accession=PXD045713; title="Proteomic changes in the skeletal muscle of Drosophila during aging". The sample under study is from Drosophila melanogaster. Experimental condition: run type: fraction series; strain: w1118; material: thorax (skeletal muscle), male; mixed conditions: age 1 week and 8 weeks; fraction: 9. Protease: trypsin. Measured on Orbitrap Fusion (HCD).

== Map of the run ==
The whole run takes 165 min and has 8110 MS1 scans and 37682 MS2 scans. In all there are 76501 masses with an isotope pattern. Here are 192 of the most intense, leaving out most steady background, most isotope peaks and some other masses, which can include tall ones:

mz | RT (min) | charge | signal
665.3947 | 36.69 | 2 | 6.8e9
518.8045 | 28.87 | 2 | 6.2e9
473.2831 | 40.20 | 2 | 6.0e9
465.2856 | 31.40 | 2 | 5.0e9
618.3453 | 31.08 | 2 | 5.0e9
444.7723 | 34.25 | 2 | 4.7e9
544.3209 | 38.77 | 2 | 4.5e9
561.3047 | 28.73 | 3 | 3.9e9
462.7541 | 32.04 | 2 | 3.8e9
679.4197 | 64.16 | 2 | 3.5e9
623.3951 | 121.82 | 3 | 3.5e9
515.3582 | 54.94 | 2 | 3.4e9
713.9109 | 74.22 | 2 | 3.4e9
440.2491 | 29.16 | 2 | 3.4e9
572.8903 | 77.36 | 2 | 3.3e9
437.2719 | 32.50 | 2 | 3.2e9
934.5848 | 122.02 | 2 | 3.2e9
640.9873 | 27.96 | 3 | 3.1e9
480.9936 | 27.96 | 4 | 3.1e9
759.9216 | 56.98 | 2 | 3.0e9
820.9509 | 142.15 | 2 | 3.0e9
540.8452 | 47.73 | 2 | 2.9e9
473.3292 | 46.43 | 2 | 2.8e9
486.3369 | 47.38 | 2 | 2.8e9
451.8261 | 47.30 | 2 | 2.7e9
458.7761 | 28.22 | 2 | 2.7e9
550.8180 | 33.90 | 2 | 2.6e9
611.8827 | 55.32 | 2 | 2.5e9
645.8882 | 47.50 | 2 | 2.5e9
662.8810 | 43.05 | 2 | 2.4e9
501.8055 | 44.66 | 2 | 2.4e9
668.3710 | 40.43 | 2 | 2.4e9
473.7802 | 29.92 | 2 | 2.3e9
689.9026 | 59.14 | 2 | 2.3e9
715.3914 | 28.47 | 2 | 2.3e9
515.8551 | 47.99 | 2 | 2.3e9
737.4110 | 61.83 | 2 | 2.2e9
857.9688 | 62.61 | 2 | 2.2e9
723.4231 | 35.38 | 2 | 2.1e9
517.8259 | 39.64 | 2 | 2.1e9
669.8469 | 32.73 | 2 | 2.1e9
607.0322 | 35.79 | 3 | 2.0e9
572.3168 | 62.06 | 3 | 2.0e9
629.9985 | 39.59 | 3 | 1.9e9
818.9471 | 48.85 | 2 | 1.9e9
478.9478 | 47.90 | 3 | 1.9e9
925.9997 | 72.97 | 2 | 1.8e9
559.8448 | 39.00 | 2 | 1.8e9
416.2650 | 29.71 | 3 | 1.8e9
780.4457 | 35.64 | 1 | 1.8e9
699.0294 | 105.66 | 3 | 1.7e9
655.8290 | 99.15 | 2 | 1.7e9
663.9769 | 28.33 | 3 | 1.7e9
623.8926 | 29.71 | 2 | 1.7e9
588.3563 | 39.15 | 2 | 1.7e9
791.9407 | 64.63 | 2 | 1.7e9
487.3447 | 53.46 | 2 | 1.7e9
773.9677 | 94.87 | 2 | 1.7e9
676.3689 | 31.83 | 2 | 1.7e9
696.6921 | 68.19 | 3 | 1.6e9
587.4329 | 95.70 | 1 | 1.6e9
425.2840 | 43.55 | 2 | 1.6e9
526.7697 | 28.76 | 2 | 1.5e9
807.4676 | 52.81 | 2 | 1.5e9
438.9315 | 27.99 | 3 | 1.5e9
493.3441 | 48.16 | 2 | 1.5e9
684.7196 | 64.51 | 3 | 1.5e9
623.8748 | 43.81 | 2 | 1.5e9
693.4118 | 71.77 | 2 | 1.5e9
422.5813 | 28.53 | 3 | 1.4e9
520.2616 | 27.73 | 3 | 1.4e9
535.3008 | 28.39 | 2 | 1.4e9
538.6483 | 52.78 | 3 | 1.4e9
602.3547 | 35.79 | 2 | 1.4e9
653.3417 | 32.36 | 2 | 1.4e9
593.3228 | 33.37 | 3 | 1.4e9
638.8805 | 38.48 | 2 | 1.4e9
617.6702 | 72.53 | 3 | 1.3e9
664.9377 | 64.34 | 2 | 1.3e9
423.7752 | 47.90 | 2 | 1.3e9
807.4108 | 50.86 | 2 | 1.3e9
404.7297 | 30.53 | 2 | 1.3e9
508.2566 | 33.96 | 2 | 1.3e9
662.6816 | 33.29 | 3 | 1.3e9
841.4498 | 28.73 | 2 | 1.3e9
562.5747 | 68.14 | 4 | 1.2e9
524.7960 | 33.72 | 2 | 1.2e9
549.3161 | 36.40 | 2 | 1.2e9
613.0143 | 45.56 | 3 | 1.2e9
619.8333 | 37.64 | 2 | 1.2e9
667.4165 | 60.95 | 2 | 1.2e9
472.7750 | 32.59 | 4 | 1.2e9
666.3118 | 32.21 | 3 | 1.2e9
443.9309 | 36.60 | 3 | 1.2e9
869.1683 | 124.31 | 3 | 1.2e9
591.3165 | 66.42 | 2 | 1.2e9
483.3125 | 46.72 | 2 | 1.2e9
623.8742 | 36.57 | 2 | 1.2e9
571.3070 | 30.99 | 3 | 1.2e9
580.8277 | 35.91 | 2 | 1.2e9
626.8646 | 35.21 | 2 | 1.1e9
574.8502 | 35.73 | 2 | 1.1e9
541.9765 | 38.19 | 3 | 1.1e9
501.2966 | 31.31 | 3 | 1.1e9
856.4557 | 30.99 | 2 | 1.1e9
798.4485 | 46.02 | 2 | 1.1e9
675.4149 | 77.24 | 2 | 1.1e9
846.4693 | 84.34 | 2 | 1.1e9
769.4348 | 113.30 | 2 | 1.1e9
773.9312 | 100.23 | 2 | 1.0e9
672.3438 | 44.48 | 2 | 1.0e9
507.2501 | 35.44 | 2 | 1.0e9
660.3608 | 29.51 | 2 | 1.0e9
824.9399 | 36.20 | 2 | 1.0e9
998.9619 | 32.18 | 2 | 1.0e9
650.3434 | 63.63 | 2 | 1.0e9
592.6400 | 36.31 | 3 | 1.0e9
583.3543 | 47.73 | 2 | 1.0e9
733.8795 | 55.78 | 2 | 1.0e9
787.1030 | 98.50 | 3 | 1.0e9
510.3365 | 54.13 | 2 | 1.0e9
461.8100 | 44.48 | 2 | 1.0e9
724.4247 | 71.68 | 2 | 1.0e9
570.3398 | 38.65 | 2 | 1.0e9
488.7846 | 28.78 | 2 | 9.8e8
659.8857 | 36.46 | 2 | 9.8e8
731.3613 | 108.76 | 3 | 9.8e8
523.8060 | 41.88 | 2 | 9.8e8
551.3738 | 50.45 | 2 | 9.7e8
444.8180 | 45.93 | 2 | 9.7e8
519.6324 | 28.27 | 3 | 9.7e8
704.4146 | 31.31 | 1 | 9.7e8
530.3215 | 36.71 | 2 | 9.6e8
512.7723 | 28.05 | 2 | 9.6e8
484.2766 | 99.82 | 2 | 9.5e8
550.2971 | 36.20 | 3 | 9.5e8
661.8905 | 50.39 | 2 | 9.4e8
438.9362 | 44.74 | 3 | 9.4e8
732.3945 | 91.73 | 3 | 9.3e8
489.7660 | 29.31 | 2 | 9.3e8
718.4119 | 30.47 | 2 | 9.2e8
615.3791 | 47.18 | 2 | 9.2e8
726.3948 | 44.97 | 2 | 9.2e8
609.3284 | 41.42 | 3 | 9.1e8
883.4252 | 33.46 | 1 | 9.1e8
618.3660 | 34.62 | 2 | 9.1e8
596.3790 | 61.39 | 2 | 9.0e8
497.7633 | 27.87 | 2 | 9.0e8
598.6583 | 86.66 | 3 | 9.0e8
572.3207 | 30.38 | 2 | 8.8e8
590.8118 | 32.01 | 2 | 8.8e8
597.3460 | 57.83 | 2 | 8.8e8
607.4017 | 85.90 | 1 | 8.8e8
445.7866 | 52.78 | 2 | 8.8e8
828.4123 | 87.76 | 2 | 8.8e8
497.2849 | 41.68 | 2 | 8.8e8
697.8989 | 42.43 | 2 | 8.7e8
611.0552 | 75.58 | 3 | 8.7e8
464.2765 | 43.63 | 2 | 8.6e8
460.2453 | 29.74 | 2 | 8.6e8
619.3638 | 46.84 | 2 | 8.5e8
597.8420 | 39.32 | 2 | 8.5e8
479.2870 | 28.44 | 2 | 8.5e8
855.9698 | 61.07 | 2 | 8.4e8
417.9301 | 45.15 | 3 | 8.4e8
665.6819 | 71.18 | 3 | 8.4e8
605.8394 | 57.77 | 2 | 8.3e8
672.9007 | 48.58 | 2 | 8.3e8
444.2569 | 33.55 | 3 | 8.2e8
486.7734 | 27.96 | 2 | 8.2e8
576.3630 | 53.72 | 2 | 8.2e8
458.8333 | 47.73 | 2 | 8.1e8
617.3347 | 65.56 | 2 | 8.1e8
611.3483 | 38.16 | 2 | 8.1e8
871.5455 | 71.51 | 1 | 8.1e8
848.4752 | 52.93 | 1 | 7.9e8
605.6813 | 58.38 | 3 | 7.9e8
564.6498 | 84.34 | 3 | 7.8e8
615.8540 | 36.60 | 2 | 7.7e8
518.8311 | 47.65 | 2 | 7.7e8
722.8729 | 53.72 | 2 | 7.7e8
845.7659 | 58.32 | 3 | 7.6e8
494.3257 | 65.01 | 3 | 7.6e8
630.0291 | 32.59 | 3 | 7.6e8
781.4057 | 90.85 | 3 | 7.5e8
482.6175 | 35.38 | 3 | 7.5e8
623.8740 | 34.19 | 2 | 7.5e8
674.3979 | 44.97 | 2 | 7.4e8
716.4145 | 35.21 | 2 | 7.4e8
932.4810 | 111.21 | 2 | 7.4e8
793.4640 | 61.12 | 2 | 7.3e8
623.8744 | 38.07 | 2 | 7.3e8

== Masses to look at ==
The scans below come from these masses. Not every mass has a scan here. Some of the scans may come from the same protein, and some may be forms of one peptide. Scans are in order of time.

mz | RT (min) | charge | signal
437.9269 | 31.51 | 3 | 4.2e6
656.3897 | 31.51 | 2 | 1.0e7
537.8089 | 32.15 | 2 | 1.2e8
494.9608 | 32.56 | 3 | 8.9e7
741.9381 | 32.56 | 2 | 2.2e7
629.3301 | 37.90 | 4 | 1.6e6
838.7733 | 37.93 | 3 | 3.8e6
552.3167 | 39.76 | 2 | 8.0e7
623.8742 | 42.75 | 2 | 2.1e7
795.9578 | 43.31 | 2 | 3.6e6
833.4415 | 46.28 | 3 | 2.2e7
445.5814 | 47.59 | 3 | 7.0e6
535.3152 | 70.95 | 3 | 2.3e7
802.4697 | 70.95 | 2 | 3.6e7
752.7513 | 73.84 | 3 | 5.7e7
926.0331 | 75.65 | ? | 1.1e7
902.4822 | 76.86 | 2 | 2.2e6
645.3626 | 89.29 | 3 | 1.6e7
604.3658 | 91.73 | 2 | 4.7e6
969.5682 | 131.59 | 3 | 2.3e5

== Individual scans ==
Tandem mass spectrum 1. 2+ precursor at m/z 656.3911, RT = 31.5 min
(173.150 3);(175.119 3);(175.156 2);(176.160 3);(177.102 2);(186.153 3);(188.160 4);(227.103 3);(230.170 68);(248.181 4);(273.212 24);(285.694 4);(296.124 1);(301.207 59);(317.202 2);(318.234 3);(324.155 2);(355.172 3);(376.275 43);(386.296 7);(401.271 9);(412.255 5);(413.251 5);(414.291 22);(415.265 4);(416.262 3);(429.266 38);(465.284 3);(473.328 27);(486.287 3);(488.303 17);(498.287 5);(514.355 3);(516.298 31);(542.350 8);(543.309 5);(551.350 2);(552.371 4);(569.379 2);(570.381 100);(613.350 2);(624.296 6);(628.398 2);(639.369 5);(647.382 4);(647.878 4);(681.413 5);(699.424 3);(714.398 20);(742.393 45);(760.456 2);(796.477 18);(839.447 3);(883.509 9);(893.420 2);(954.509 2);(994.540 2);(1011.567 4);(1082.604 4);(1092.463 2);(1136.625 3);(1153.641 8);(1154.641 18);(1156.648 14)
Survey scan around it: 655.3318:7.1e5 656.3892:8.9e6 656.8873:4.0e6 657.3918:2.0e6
Peak annotations: y1 +K(+229.16) = 376.275, y2 +P = 473.328, y3 +P = 570.381, y4 +E = 699.424, y5 +P = 796.477, y6 +S = 883.509, y7 +Q = 1011.567, b1 +(+229.16)-A = 301.207, b2 +Q = 429.266, b3 +S = 516.298, b4 +P = 613.350, b5 +E = 742.393, b6 +P = 839.447, y3-H2O = 552.371, y4-H2O = 681.413, y7-NH3 = 994.540, b3-H2O = 498.287, a1 = 273.212, a2 = 401.271, a3 = 488.303, a5 = 714.398, prec-H2O++ = 647.382, prec-NH3++ = 647.878, int. PE = 227.103, int. PEP = 324.155, intact tag = 230.170
Suggested sequence: (+229.16)-AQSPEPPK(+229.16)
P(correct): 90%
Competing matches: nothing close

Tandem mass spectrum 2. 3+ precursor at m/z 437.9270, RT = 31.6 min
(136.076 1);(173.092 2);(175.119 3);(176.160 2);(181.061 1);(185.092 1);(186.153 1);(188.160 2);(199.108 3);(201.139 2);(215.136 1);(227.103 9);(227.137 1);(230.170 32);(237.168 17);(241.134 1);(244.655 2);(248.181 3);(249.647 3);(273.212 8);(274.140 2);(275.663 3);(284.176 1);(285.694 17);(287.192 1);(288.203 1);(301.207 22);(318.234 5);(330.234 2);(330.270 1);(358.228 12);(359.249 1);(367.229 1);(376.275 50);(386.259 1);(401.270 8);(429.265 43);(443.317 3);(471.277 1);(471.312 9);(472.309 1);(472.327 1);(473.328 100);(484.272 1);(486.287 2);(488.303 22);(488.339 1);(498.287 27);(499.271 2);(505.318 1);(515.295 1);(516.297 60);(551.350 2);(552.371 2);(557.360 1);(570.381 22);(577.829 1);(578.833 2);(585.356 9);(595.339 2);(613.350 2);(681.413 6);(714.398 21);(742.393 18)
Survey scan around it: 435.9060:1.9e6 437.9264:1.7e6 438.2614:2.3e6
The same neutral mass as scan 1, in a different charge state and at about the same time. The peaks in common include scan 1's b1, b2, b3, b4, b5, y1, y2 and y3.
Peak annotations: y1 +K(+229.16) = 376.275, y2 +P = 473.328, y2++ = 237.168, y3 +P = 570.381, y3++ = 285.694, b1 +(+229.16)-A = 301.207, b2 +Q = 429.265, b3 +S = 516.297, b4 +P = 613.350, b5 +E = 742.393, y1-NH3 = 359.249, y3-H2O = 552.371, y4-H2O = 681.413, b3-H2O = 498.287, b3-NH3 = 499.271, b4-H2O = 595.339, a1 = 273.212, a2 = 401.270, a3 = 488.303, a4 = 585.356, a5 = 714.398, int. SP = 185.092, int. PE-CO = 199.108, int. PE = 227.103, intact tag = 230.170
Suggested sequence: (+229.16)-AQSPEPPK(+229.16)
P(correct): 99%
Competing matches: nothing close

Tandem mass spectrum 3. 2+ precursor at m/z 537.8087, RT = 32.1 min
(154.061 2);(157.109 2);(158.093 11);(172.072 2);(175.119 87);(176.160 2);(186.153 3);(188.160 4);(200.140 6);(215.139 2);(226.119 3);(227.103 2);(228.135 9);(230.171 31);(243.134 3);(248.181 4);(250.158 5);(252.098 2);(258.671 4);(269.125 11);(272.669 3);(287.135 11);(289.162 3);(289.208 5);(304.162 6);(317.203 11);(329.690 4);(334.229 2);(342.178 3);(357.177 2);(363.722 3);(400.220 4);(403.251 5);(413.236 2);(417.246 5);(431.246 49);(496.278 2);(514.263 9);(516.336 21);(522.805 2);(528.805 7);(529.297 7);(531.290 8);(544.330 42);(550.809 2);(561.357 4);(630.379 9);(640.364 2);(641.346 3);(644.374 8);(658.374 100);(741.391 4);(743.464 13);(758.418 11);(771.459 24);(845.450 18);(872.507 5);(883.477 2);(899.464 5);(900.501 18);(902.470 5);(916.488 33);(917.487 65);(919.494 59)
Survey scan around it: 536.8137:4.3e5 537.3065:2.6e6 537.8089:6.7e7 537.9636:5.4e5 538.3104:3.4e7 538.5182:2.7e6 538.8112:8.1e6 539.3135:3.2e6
Peak annotations: y1 +R = 175.119, y2 +E = 304.162, y3 +I = 417.246, y4 +N = 531.290, y5 +I = 644.374, y6 +N = 758.418, b1 +(+229.16)-S = 317.203, b2 +N = 431.246, b3 +I = 544.330, b4 +N = 658.374, b5 +I = 771.459, b6 +E = 900.501, y1-H2O = 157.109, y1-NH3 = 158.093, y2-NH3 = 287.135, y3-NH3 = 400.220, y4-NH3 = 514.263, y6-NH3 = 741.391, b2-H2O = 413.236, b4-H2O = 640.364, b4-NH3 = 641.346, b6-NH3 = 883.477, a1 = 289.208, a2 = 403.251, a3 = 516.336, a4 = 630.379, a5 = 743.464, a6 = 872.507, prec-H2O++ = 528.805, prec-NH3++ = 529.297, int. NI-CO = 200.140, int. IE-CO = 215.139, int. NI = 228.135, int. IE = 243.134, int. NIN = 342.178, int. NIE = 357.177, intact tag = 230.171
Suggested sequence: (+229.16)-SNINIER
P(correct): 99%
Competing matches: nothing close

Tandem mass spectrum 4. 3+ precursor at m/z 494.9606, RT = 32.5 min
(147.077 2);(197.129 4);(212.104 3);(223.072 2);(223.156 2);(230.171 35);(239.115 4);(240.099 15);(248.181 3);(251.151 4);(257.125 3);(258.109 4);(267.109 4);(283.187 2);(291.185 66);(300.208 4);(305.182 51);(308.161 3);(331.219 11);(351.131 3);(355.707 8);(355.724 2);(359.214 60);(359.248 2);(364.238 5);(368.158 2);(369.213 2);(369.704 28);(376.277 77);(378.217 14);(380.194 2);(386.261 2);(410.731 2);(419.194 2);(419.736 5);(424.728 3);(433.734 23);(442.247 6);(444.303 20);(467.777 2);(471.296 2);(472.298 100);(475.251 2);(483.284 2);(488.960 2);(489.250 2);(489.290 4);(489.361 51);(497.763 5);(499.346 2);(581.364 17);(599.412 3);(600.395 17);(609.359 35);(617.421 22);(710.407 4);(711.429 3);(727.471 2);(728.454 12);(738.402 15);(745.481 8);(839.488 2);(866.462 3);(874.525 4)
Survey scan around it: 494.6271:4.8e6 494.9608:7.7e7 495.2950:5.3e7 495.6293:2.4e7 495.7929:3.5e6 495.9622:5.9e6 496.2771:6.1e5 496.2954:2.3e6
Peak annotations: y1 +K(+229.16) = 376.277, y2 +L = 489.361, y3 +Q = 617.421, y4 +Q = 745.481, y5 +E = 874.525, b1 +(+229.16)-E = 359.214, b2 +L = 472.298, b3 +H = 609.359, b3++ = 305.182, b4 +E = 738.402, b4++ = 369.704, b5 +Q = 866.462, b5++ = 433.734, b6++ +Q = 497.763, y1-NH3 = 359.248, y3-H2O = 599.412, y3-NH3 = 600.395, y4-H2O = 727.471, y4-NH3 = 728.454, b5-H2O++ = 424.728, b6-NH3++ = 489.250, a1 = 331.219, a2 = 444.303, a3 = 581.364, a4 = 710.407, prec-H2O+++ = 488.960, prec-NH3+++ = 489.290, int. LH-CO = 223.156, int. HE-CO = 239.115, int. EQ-H2O = 240.099, int. LH = 251.151, int. QQ = 257.125, int. EQ = 258.109, int. HE = 267.109, int. LHE = 380.194, intact tag = 230.171
Suggested sequence: (+229.16)-ELHEQQLK(+229.16)
P(correct): 99%
Competing matches: nothing close

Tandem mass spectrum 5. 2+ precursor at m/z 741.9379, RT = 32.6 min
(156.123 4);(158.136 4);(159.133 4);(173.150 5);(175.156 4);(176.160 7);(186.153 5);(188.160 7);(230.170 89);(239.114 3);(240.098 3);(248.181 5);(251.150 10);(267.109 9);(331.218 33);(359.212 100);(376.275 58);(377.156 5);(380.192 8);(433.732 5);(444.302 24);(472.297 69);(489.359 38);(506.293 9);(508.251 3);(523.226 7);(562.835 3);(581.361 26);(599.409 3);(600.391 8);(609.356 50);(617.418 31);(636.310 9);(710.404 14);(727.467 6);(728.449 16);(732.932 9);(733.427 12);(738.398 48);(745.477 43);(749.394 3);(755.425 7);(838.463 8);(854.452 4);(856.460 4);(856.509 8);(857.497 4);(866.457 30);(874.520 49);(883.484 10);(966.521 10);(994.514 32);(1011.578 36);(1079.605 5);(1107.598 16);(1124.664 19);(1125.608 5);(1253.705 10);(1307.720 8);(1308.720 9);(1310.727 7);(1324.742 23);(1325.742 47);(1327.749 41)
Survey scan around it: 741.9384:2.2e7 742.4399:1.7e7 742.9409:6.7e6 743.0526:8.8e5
Same neutral mass as scan 4, at another charge and at about the same time. Shared peaks include scan 4's b4, b5, b5++, y1, y2, y3, y4 and y5.
Peak annotations: y1 +K(+229.16) = 376.275, y2 +L = 489.359, y3 +Q = 617.418, y4 +Q = 745.477, y5 +E = 874.520, y6 +H = 1011.578, y6++ = 506.293, y7 +L = 1124.664, y7++ = 562.835, b1 +(+229.16)-E = 359.212, b2 +L = 472.297, b3 +H = 609.356, b4 +E = 738.398, b5 +Q = 866.457, b5++ = 433.732, b6 +Q = 994.514, b7 +L = 1107.598, y3-H2O = 599.409, y3-NH3 = 600.391, y4-H2O = 727.467, y4-NH3 = 728.449, y5-H2O = 856.509, y5-NH3 = 857.497, a1 = 331.218, a2 = 444.302, a3 = 581.361, a4 = 710.404, a5 = 838.463, a6 = 966.521, a7 = 1079.605, prec-H2O++ = 732.932, prec-NH3++ = 733.427, int. HE-CO = 239.114, int. LH = 251.150, int. HE = 267.109, int. LHE = 380.192, int. LHEQ = 508.251, int. HEQQ = 523.226, intact tag = 230.170
Suggested sequence: (+229.16)-ELHEQQLK(+229.16)
P(correct): 99%
Competing matches: nothing close

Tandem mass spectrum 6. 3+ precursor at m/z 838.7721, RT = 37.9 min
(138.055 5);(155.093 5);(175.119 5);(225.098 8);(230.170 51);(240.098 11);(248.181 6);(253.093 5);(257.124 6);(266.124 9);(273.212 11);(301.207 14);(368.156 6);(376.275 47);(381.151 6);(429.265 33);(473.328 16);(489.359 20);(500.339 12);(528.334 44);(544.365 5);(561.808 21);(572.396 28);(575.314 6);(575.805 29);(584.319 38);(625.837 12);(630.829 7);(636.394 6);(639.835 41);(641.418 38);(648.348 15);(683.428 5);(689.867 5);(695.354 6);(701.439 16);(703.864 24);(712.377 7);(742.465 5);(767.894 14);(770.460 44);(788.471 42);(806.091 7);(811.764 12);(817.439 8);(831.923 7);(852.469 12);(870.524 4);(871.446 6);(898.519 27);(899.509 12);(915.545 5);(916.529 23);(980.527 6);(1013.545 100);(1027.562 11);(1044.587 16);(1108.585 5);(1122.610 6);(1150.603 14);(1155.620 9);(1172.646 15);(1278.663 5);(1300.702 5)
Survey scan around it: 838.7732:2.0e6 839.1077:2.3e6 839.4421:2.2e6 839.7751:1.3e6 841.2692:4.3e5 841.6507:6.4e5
Peak annotations: y1 +K(+229.16) = 376.275, y2 +L = 489.359, y3 +M(+15.99) = 636.394, y5 +SE = 852.469, y6 +Q = 980.527, y7 +Q = 1108.585, b1 +(+229.16)-A = 301.207, b2 +Q = 429.265, b3 +V = 528.334, b4 +L = 641.418, b5 +E = 770.460, b6 +Q = 898.519, b7 +D = 1013.545, b8 +H = 1150.603, b8++ = 575.805, b9 +Q = 1278.663, b9++ = 639.835, b10++ +Q = 703.864, b11++ +Q = 767.894, b12++ +Q = 831.923, y3-CH4SO = 572.396, y4-CH4SO = 701.439, y5-CH4SO = 788.471, y6-CH4SO = 916.529, y7-CH4SO = 1044.587, y8-CH4SO = 1172.646, y9-CH4SO = 1300.702, b9-H2O++ = 630.829, b10-NH3++ = 695.354, a1 = 273.212, a3 = 500.339, a5 = 742.465, a6 = 870.524, a8 = 1122.610, prec-CH4SO+++ = 817.439, int. DH-CO = 225.098, int. DH = 253.093, int. QQ = 257.124, int. HQ = 266.124, int. QDH = 381.151, intact tag = 230.170
Suggested sequence: (+229.16)-AQVLEQDHQQQQSEM(+15.99)LK(+229.16)
P(correct): 99%
Competing matches: nothing close

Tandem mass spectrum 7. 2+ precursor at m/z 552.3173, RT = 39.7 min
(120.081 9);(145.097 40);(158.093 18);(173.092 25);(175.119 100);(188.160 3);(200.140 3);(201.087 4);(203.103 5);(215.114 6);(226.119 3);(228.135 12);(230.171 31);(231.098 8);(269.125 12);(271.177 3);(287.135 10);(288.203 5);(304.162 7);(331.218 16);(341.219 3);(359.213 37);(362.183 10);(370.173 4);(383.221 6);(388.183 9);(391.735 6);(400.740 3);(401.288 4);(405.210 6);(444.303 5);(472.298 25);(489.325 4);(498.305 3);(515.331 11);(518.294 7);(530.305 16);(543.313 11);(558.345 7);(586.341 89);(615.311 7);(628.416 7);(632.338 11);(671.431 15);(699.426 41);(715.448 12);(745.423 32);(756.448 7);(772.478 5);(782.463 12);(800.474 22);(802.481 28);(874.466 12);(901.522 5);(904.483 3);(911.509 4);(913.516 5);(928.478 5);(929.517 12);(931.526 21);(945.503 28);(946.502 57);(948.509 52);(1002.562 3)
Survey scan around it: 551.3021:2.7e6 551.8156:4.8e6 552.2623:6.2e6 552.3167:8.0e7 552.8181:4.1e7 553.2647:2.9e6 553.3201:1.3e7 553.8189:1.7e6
Peak annotations: y1 +R = 175.119, y2 +E = 304.162, y3 +T = 405.210, y4 +L = 518.294, y5 +N = 632.338, y6 +L = 745.423, b1 +(+229.16)-E = 359.213, b2 +L = 472.298, b3 +N = 586.341, b4 +L = 699.426, b5 +T = 800.474, b6 +E = 929.517, y1-NH3 = 158.093, y2-NH3 = 287.135, y3-NH3 = 388.183, y5-NH3 = 615.311, b5-H2O = 782.463, b6-H2O = 911.509, a1 = 331.218, a2 = 444.303, a3 = 558.345, a4 = 671.431, a5 = 772.478, a6 = 901.522, prec-H2O++ = 543.313, int. LN-CO = 200.140, int. TE-CO = 203.103, int. LN = 228.135, int. TE = 231.098, int. LNL = 341.219, intact tag = 230.171
Suggested sequence: (+229.16)-ELNLTER
P(correct): 99%
Competing matches: nothing close

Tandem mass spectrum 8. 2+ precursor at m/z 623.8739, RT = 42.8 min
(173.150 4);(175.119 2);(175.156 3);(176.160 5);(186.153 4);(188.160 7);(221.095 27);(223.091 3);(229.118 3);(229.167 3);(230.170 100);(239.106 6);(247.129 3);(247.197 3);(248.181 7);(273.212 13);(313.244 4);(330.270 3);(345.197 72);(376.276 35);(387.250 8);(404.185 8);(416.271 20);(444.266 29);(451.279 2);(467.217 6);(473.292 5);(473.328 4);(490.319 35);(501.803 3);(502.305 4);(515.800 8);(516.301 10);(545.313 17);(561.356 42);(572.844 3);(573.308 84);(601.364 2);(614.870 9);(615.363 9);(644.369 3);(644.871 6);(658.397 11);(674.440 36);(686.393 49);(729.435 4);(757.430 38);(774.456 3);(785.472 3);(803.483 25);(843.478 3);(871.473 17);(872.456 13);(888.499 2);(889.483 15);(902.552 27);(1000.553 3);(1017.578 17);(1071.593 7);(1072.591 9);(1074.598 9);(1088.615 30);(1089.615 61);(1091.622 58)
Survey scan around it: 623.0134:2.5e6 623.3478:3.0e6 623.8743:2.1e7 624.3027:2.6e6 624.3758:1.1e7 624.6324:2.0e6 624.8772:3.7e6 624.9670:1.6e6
Peak annotations: y1 +K(+229.16) = 376.276, y2 +N = 490.319, y3 +A = 561.356, y4 +L = 674.440, y5 +E = 803.483, y6 +V = 902.552, b1 +(+229.16)-D = 345.197, b2 +V = 444.266, b3 +E = 573.308, b4 +L = 686.393, b5 +A = 757.430, b6 +N = 871.473, y2-NH3 = 473.292, y5-H2O = 785.472, a2 = 416.271, a3 = 545.313, a4 = 658.397, a5 = 729.435, a6 = 843.478, prec-H2O++ = 614.870, prec-NH3++ = 615.363, int. VE = 229.118, intact tag = 230.170
Suggested sequence: (+229.16)-DVELANK(+229.16)
P(correct): 99%
Competing matches: nothing close

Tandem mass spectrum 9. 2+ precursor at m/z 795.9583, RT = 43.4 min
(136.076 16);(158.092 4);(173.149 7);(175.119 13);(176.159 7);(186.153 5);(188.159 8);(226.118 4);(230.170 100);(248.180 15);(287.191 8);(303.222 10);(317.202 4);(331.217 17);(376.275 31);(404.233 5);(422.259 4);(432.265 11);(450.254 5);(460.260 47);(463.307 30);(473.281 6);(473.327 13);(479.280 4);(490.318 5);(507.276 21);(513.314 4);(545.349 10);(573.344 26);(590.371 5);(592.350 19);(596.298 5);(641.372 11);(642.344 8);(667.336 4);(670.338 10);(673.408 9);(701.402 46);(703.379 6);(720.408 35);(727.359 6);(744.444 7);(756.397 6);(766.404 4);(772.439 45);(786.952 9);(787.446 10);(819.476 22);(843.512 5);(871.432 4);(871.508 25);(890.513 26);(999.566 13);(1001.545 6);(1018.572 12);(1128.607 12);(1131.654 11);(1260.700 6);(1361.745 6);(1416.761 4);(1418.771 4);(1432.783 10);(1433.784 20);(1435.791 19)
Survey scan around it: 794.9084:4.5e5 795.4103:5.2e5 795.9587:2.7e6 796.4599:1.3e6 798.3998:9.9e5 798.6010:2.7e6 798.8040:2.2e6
Peak annotations: y1 +K(+229.16) = 376.275, y2 +S = 463.307, y3 +E = 592.350, y4 +Q = 720.408, y5 +V = 819.476, y6 +A = 890.513, y7 +Q = 1018.572, y8 +L = 1131.654, y9 +E = 1260.700, b1 +(+229.16)-T = 331.217, b2 +E = 460.260, b3 +L = 573.344, b4 +Q = 701.402, b5 +A = 772.439, b6 +V = 871.508, b7 +Q = 999.566, b8 +E = 1128.607, y4-NH3 = 703.379, y7-NH3 = 1001.545, a1 = 303.222, a2 = 432.265, a3 = 545.349, a4 = 673.408, a5 = 744.444, a6 = 843.512, prec-H2O++ = 786.952, prec-NH3++ = 787.446, intact tag = 230.170
Suggested sequence: (+229.16)-TELQAVQESK(+229.16)
P(correct): 99%
Competing matches: nothing close

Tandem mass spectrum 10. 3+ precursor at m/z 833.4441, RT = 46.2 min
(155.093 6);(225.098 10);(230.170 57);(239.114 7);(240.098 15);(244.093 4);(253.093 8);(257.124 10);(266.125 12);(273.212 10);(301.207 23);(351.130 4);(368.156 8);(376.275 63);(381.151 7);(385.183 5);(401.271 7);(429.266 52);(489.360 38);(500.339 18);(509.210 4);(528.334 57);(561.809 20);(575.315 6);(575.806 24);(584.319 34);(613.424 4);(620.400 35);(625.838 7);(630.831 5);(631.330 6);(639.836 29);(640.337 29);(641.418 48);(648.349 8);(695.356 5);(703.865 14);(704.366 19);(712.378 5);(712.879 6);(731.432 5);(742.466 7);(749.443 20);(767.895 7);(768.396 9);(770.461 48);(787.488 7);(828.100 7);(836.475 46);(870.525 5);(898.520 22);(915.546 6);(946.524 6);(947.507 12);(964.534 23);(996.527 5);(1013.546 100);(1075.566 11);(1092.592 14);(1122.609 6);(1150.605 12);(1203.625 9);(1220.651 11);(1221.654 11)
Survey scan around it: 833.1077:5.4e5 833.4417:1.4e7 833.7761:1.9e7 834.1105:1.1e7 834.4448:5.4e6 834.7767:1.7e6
Against scan 6, this peptide measures about 15.98 Da lighter. Shared peaks include scan 6's b7, b8, b8++, b9++, b10++, b11++, y1 and y2. Moved by the same mass: that scan's y3 to 620.400, y5 to 836.475, y6 to 964.534, y7 to 1092.592.
Peak annotations: y1 +K(+229.16) = 376.275, y2 +L = 489.360, y3 +M = 620.400, y4 +E = 749.443, y5 +S = 836.475, y6 +Q = 964.534, y7 +Q = 1092.592, y8 +Q = 1220.651, b1 +(+229.16)-A = 301.207, b2 +Q = 429.266, b3 +V = 528.334, b4 +L = 641.418, b5 +E = 770.461, b6 +Q = 898.520, b7 +D = 1013.546, b8 +H = 1150.605, b8++ = 575.806, b9++ +Q = 639.836, b10++ +Q = 703.865, b11++ +Q = 767.895, y4-H2O = 731.432, y6-H2O = 946.524, y6-NH3 = 947.507, y7-NH3 = 1075.566, y8-NH3 = 1203.625, b7-NH3 = 996.527, b9-H2O++ = 630.831, b10-NH3++ = 695.356, a1 = 273.212, a2 = 401.271, a3 = 500.339, a4 = 613.424, a5 = 742.466, a6 = 870.525, a8 = 1122.609, int. DH-CO = 225.098, int. QD = 244.093, int. DH = 253.093, int. QQ = 257.124, int. HQ = 266.125, int. QDH = 381.151, int. QQQ = 385.183, int. QDHQ = 509.210, intact tag = 230.170, b9-H2O++ iso1 = 631.330, b9++ iso1 = 640.337, b10++ iso1 = 704.366, b11++ iso1 = 768.396, y8 iso1 = 1221.654
Suggested sequence: (+229.16)-AQVLEQDHQQQQSEMLK(+229.16)
P(correct): 99%
Competing matches: nothing close

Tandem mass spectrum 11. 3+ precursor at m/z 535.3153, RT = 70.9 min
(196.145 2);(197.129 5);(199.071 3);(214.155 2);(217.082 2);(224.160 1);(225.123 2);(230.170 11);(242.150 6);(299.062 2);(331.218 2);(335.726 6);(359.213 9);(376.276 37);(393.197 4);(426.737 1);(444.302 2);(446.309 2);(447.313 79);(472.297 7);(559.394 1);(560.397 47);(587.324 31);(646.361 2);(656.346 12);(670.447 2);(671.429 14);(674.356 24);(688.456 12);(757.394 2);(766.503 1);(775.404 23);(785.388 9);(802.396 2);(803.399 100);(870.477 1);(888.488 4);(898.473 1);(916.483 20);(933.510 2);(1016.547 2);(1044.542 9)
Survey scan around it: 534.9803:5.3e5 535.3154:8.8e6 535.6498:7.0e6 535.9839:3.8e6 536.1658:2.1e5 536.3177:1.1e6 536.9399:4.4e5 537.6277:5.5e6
Peak annotations: y1 +K(+229.16) = 376.276, y2 +A = 447.313, y2++ = 224.160, y3 +L = 560.397, y4 +Q = 688.456, b1 +(+229.16)-E = 359.213, b2 +I = 472.297, b3 +D = 587.324, b4 +S = 674.356, b5 +E = 803.399, b6 +L = 916.483, b7 +Q = 1044.542, y4-H2O = 670.447, y4-NH3 = 671.429, b4-H2O = 656.346, b5-H2O = 785.388, b6-H2O = 898.473, a1 = 331.218, a2 = 444.302, a4 = 646.361, a5 = 775.404, a6 = 888.488, a7 = 1016.547, int. SE-H2O = 199.071, int. LQ-CO = 214.155, int. SE = 217.082, int. LQ = 242.150, intact tag = 230.170
Suggested sequence: (+229.16)-EIDSELQLAK(+229.16)
P(correct): 99%
Competing matches: nothing close

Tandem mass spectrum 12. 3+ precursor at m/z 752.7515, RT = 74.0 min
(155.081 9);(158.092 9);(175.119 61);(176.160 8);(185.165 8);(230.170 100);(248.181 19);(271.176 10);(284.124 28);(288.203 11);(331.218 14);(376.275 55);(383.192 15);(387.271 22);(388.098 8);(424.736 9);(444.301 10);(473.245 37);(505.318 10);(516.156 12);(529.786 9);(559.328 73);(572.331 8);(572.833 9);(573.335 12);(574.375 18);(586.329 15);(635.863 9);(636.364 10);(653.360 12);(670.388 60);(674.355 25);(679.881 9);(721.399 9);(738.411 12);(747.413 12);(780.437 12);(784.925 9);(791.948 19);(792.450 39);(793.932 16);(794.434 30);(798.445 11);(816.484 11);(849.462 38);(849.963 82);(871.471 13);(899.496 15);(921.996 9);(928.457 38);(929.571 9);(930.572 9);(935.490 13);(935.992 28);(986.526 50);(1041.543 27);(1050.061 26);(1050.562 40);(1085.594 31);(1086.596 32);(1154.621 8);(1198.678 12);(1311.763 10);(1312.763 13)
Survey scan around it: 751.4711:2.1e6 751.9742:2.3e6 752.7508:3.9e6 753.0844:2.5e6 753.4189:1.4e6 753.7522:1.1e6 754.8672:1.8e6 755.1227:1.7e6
Peak annotations: y1 +R = 175.119, y2 +I = 288.203, y3 +V = 387.271, y5 +GE = 573.335, y6 +P = 670.388, y7 +Q = 798.445, y8 +T = 899.496, y9 +S = 986.526, y10 +V = 1085.594, y11 +I = 1198.678, y12 +L = 1311.763, y14++ +RD = 791.948, y15++ +D = 849.462, b1 +(+229.16)-T = 331.218, b2 +L = 444.301, b3 +D = 559.328, b4 +D = 674.355, b6++ +RD = 473.245, b7++ +L = 529.786, b8++ +I = 586.329, b9++ +V = 635.863, b12++ +STQ = 793.932, b15++ +PGE = 935.490, y1-NH3 = 158.092, y2-NH3 = 271.176, y6-NH3 = 653.360, y7-H2O = 780.437, b6-NH3 = 928.457, b7-NH3 = 1041.543, b8-NH3 = 1154.621, b12-H2O++ = 784.925, int. PG = 155.081, int. PGE = 284.124, int. PGEV = 383.192, intact tag = 230.170, b9++ iso1 = 636.364, b12++ iso1 = 794.434, b15++ iso1 = 935.992, y10 iso1 = 1086.596, y12 iso1 = 1312.763
Suggested sequence: (+229.16)-TLDDRDLIVSTQPGEVIR
P(correct): 99%
Competing matches: nothing close

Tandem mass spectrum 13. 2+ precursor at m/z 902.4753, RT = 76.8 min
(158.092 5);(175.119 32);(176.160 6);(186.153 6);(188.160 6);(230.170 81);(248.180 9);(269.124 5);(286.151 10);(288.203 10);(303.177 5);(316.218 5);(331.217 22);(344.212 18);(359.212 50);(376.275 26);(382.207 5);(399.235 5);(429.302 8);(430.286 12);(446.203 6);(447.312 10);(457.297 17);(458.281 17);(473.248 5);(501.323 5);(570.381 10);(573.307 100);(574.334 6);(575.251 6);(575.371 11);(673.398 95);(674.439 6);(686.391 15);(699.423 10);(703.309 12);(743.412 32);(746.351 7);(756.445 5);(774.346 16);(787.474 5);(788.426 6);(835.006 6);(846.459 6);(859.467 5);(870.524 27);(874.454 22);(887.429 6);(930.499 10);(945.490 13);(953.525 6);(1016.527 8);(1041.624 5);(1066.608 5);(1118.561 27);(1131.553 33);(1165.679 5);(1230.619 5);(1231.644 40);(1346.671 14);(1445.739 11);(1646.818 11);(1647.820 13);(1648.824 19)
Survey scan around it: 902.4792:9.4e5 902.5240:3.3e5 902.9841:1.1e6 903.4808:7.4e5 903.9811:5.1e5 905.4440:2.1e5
Peak annotations: y1 +R = 175.119, y2 +Q = 303.177, y5 +GTL = 574.334, y6 +V = 673.398, y7 +D = 788.426, y8 +A = 859.467, y9 +A = 930.499, y11 +GM = 1118.561, y12 +I = 1231.644, y13 +D = 1346.671, y14 +V = 1445.739, b1 +(+229.16)-E = 359.212, b2 +V = 458.281, b3 +D = 573.307, b4 +I = 686.391, b5 +G = 743.412, b6 +M = 874.454, b7 +A = 945.490, b8 +A = 1016.527, b9 +D = 1131.553, b10 +V = 1230.619, y1-NH3 = 158.092, y2-NH3 = 286.151, y3-NH3 = 399.235, a1 = 331.217, a2 = 430.286, a6 = 846.459, intact tag = 230.170
Suggested sequence: (+229.16)-EVDIGMAADVGTLQR
P(correct): 99%
Competing matches: nothing close

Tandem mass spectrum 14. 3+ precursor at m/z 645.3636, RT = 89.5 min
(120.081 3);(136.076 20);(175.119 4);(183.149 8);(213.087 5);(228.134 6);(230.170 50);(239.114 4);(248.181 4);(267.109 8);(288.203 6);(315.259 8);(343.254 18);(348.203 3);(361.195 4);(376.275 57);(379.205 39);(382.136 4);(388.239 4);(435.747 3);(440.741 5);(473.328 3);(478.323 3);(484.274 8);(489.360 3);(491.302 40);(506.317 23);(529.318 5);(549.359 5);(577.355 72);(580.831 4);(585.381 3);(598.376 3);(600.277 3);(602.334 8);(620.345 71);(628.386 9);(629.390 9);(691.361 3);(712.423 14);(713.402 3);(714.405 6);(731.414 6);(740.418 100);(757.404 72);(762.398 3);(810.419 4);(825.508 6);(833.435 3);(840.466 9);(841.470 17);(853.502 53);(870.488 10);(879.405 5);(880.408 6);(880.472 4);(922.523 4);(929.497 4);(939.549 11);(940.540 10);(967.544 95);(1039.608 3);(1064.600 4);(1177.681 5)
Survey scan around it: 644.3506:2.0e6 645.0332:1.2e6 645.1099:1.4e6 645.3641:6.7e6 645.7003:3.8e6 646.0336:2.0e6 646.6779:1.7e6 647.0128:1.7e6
Peak annotations: y1 +K(+229.16) = 376.275, y2 +D = 491.302, y3 +E = 620.345, y4 +H = 757.404, y4++ = 379.205, y5 +L = 870.488, y5++ = 435.747, y6++ +P = 484.274, b1 +(+229.16)-L = 343.254, b2 +Y = 506.317, b3 +A = 577.355, b4 +Y = 740.418, b5 +L = 853.502, b6 +N = 967.544, b7 +P = 1064.600, b8 +L = 1177.681, y3-H2O = 602.334, a1 = 315.259, a2 = 478.323, a3 = 549.359, a4 = 712.423, a5 = 825.508, a6 = 939.549, int. LN = 228.134, int. HE-CO = 239.114, int. HE = 267.109, int. PLH = 348.203, int. HED = 382.136, immonium Y = 136.076, intact tag = 230.170
Suggested sequence: (+229.16)-LYAYLNPLHEDK(+229.16)
P(correct): 99%
Competing matches: nothing close

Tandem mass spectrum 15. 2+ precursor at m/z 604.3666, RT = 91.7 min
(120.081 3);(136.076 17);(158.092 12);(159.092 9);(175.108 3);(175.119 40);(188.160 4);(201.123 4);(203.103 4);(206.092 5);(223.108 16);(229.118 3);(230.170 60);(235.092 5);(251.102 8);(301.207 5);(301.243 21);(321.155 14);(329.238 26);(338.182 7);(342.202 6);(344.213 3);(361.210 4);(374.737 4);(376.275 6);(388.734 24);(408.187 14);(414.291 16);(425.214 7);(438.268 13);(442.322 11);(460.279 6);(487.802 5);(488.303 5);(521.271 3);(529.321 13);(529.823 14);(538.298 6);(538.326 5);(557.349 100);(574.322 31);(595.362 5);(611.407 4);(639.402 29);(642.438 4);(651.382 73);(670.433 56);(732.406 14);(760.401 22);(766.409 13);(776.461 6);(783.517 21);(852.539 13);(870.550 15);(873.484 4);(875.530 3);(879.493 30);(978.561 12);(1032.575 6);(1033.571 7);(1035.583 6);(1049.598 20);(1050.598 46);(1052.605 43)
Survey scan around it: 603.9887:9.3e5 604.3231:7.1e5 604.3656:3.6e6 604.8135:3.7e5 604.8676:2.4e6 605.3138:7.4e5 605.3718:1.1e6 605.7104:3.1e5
Peak annotations: y1 +R = 175.119, y2 +Y = 338.182, y3 +S = 425.214, y4 +I = 538.298, y5 +I = 651.382, y6 +D = 766.409, y7 +L = 879.493, b1 +(+229.16)-V = 329.238, b2 +L = 442.322, b3 +D = 557.349, b4 +I = 670.433, b5 +I = 783.517, b6 +S = 870.550, y1-NH3 = 158.092, y2-NH3 = 321.155, y3-NH3 = 408.187, y4-NH3 = 521.271, b6-H2O = 852.539, a1 = 301.243, a4 = 642.438, prec-H2O++ = 595.362, int. IS = 201.123, int. SY-CO = 223.108, int. LD = 229.118, int. SY = 251.102, int. LDI = 342.202, immonium Y = 136.076, intact tag = 230.170
Suggested sequence: (+229.16)-VLDIISYR
P(correct): 99%
Competing matches: nothing close

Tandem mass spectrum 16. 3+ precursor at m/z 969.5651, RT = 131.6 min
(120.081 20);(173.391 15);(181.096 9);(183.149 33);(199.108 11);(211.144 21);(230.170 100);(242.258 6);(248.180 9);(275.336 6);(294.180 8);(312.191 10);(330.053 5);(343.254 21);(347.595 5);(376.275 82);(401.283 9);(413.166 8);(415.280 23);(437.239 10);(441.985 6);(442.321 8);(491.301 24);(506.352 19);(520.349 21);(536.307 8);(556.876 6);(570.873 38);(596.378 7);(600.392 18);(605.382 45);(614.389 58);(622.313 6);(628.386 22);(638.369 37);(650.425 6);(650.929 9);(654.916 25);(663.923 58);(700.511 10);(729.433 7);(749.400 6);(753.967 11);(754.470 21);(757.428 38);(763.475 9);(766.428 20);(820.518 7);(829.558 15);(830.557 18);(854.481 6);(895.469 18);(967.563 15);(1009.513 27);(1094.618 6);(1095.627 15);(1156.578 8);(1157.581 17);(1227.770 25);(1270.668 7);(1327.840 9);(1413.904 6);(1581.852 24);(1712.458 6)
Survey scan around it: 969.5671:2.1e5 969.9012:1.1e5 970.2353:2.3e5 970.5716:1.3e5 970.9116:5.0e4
Peak annotations: y1 +K(+229.16) = 376.275, y2 +D = 491.301, y3 +F = 638.369, y4 +Q = 766.428, y5 +E = 895.469, y6 +N = 1009.513, y7 +F = 1156.578, b1 +(+229.16)-L = 343.254, b2 +K(+229.16) = 700.511, b3 +E = 829.558, b3++ = 415.280, b5++ +PL = 520.349, b6++ +T = 570.873, b7 +S = 1227.770, b7++ = 614.389, b8++ +V = 663.923, y4-NH3 = 749.400, b7-H2O++ = 605.382, b8-H2O++ = 654.916, b10-H2O++ = 753.967, int. PT-H2O = 181.096, int. PL-CO = 183.149, int. PT = 199.108, int. PL = 211.144, int. PLT-H2O = 294.180, int. PLT = 312.191, immonium F = 120.081, intact tag = 230.170
Suggested sequence: (+229.16)-LK(+229.16)EPLTSVPTILFNEQFDK(+229.16)
P(correct): 99%
Competing matches: nothing close

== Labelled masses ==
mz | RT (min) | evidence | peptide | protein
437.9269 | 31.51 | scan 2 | (+229.16)-AQSPEPPK(+229.16) | CAP
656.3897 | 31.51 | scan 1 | (+229.16)-AQSPEPPK(+229.16) | CAP
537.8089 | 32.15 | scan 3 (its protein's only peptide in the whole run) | (+229.16)-SNINIER | Rab10 (rests on one peptide)
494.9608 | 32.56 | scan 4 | (+229.16)-ELHEQQLK(+229.16) | CAP
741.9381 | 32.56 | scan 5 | (+229.16)-ELHEQQLK(+229.16) | CAP
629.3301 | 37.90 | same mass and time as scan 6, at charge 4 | (+229.16)-AQVLEQDHQQQQSEM(+15.99)LK(+229.16) | CAP
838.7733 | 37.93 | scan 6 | (+229.16)-AQVLEQDHQQQQSEM(+15.99)LK(+229.16) | CAP
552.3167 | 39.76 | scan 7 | (+229.16)-ELNLTER | HDAC6
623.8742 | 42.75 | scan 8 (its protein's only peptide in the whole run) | (+229.16)-DVELANK(+229.16) | Ac3 (rests on one peptide)
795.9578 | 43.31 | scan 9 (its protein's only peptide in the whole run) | (+229.16)-TELQAVQESK(+229.16) | Ptpmeg (rests on one peptide)
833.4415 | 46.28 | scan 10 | (+229.16)-AQVLEQDHQQQQSEMLK(+229.16) | CAP
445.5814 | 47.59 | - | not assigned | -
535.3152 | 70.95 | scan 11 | (+229.16)-EIDSELQLAK(+229.16) | CAP
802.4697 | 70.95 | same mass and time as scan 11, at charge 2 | (+229.16)-EIDSELQLAK(+229.16) | CAP
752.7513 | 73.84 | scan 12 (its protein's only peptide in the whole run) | (+229.16)-TLDDRDLIVSTQPGEVIR | Droj2 (rests on one peptide)
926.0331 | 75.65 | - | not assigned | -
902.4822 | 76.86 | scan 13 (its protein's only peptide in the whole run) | (+229.16)-EVDIGMAADVGTLQR | Delta(3,5)-Delta(2,4)-dienoyl-CoA isomerase, mitochondrial (Q9W5W8) (rests on one peptide)
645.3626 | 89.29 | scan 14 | (+229.16)-LYAYLNPLHEDK(+229.16) | HDAC6
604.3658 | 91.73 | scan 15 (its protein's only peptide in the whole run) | (+229.16)-VLDIISYR | CG12096 (rests on one peptide)
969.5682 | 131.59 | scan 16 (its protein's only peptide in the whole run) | (+229.16)-LK(+229.16)EPLTSVPTILFNEQFDK(+229.16) | GILT1 (rests on one peptide)

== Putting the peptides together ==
- Scans 1, 2, 4, 5, 6, 10 and 11: 4 peptides of CAP, isoform X (CAP, A0A0B4K7L3). These scans cover residues 174-181, 1039-1055, 1589-1596 and 1874-1883 of its 2505 residues.
- Scans 7 and 14: 2 peptides of Protein deacetylase HDAC6 (HDAC6, M9PJN5). These scans cover residues 141-147 and 1069-1080 of its 1179 residues.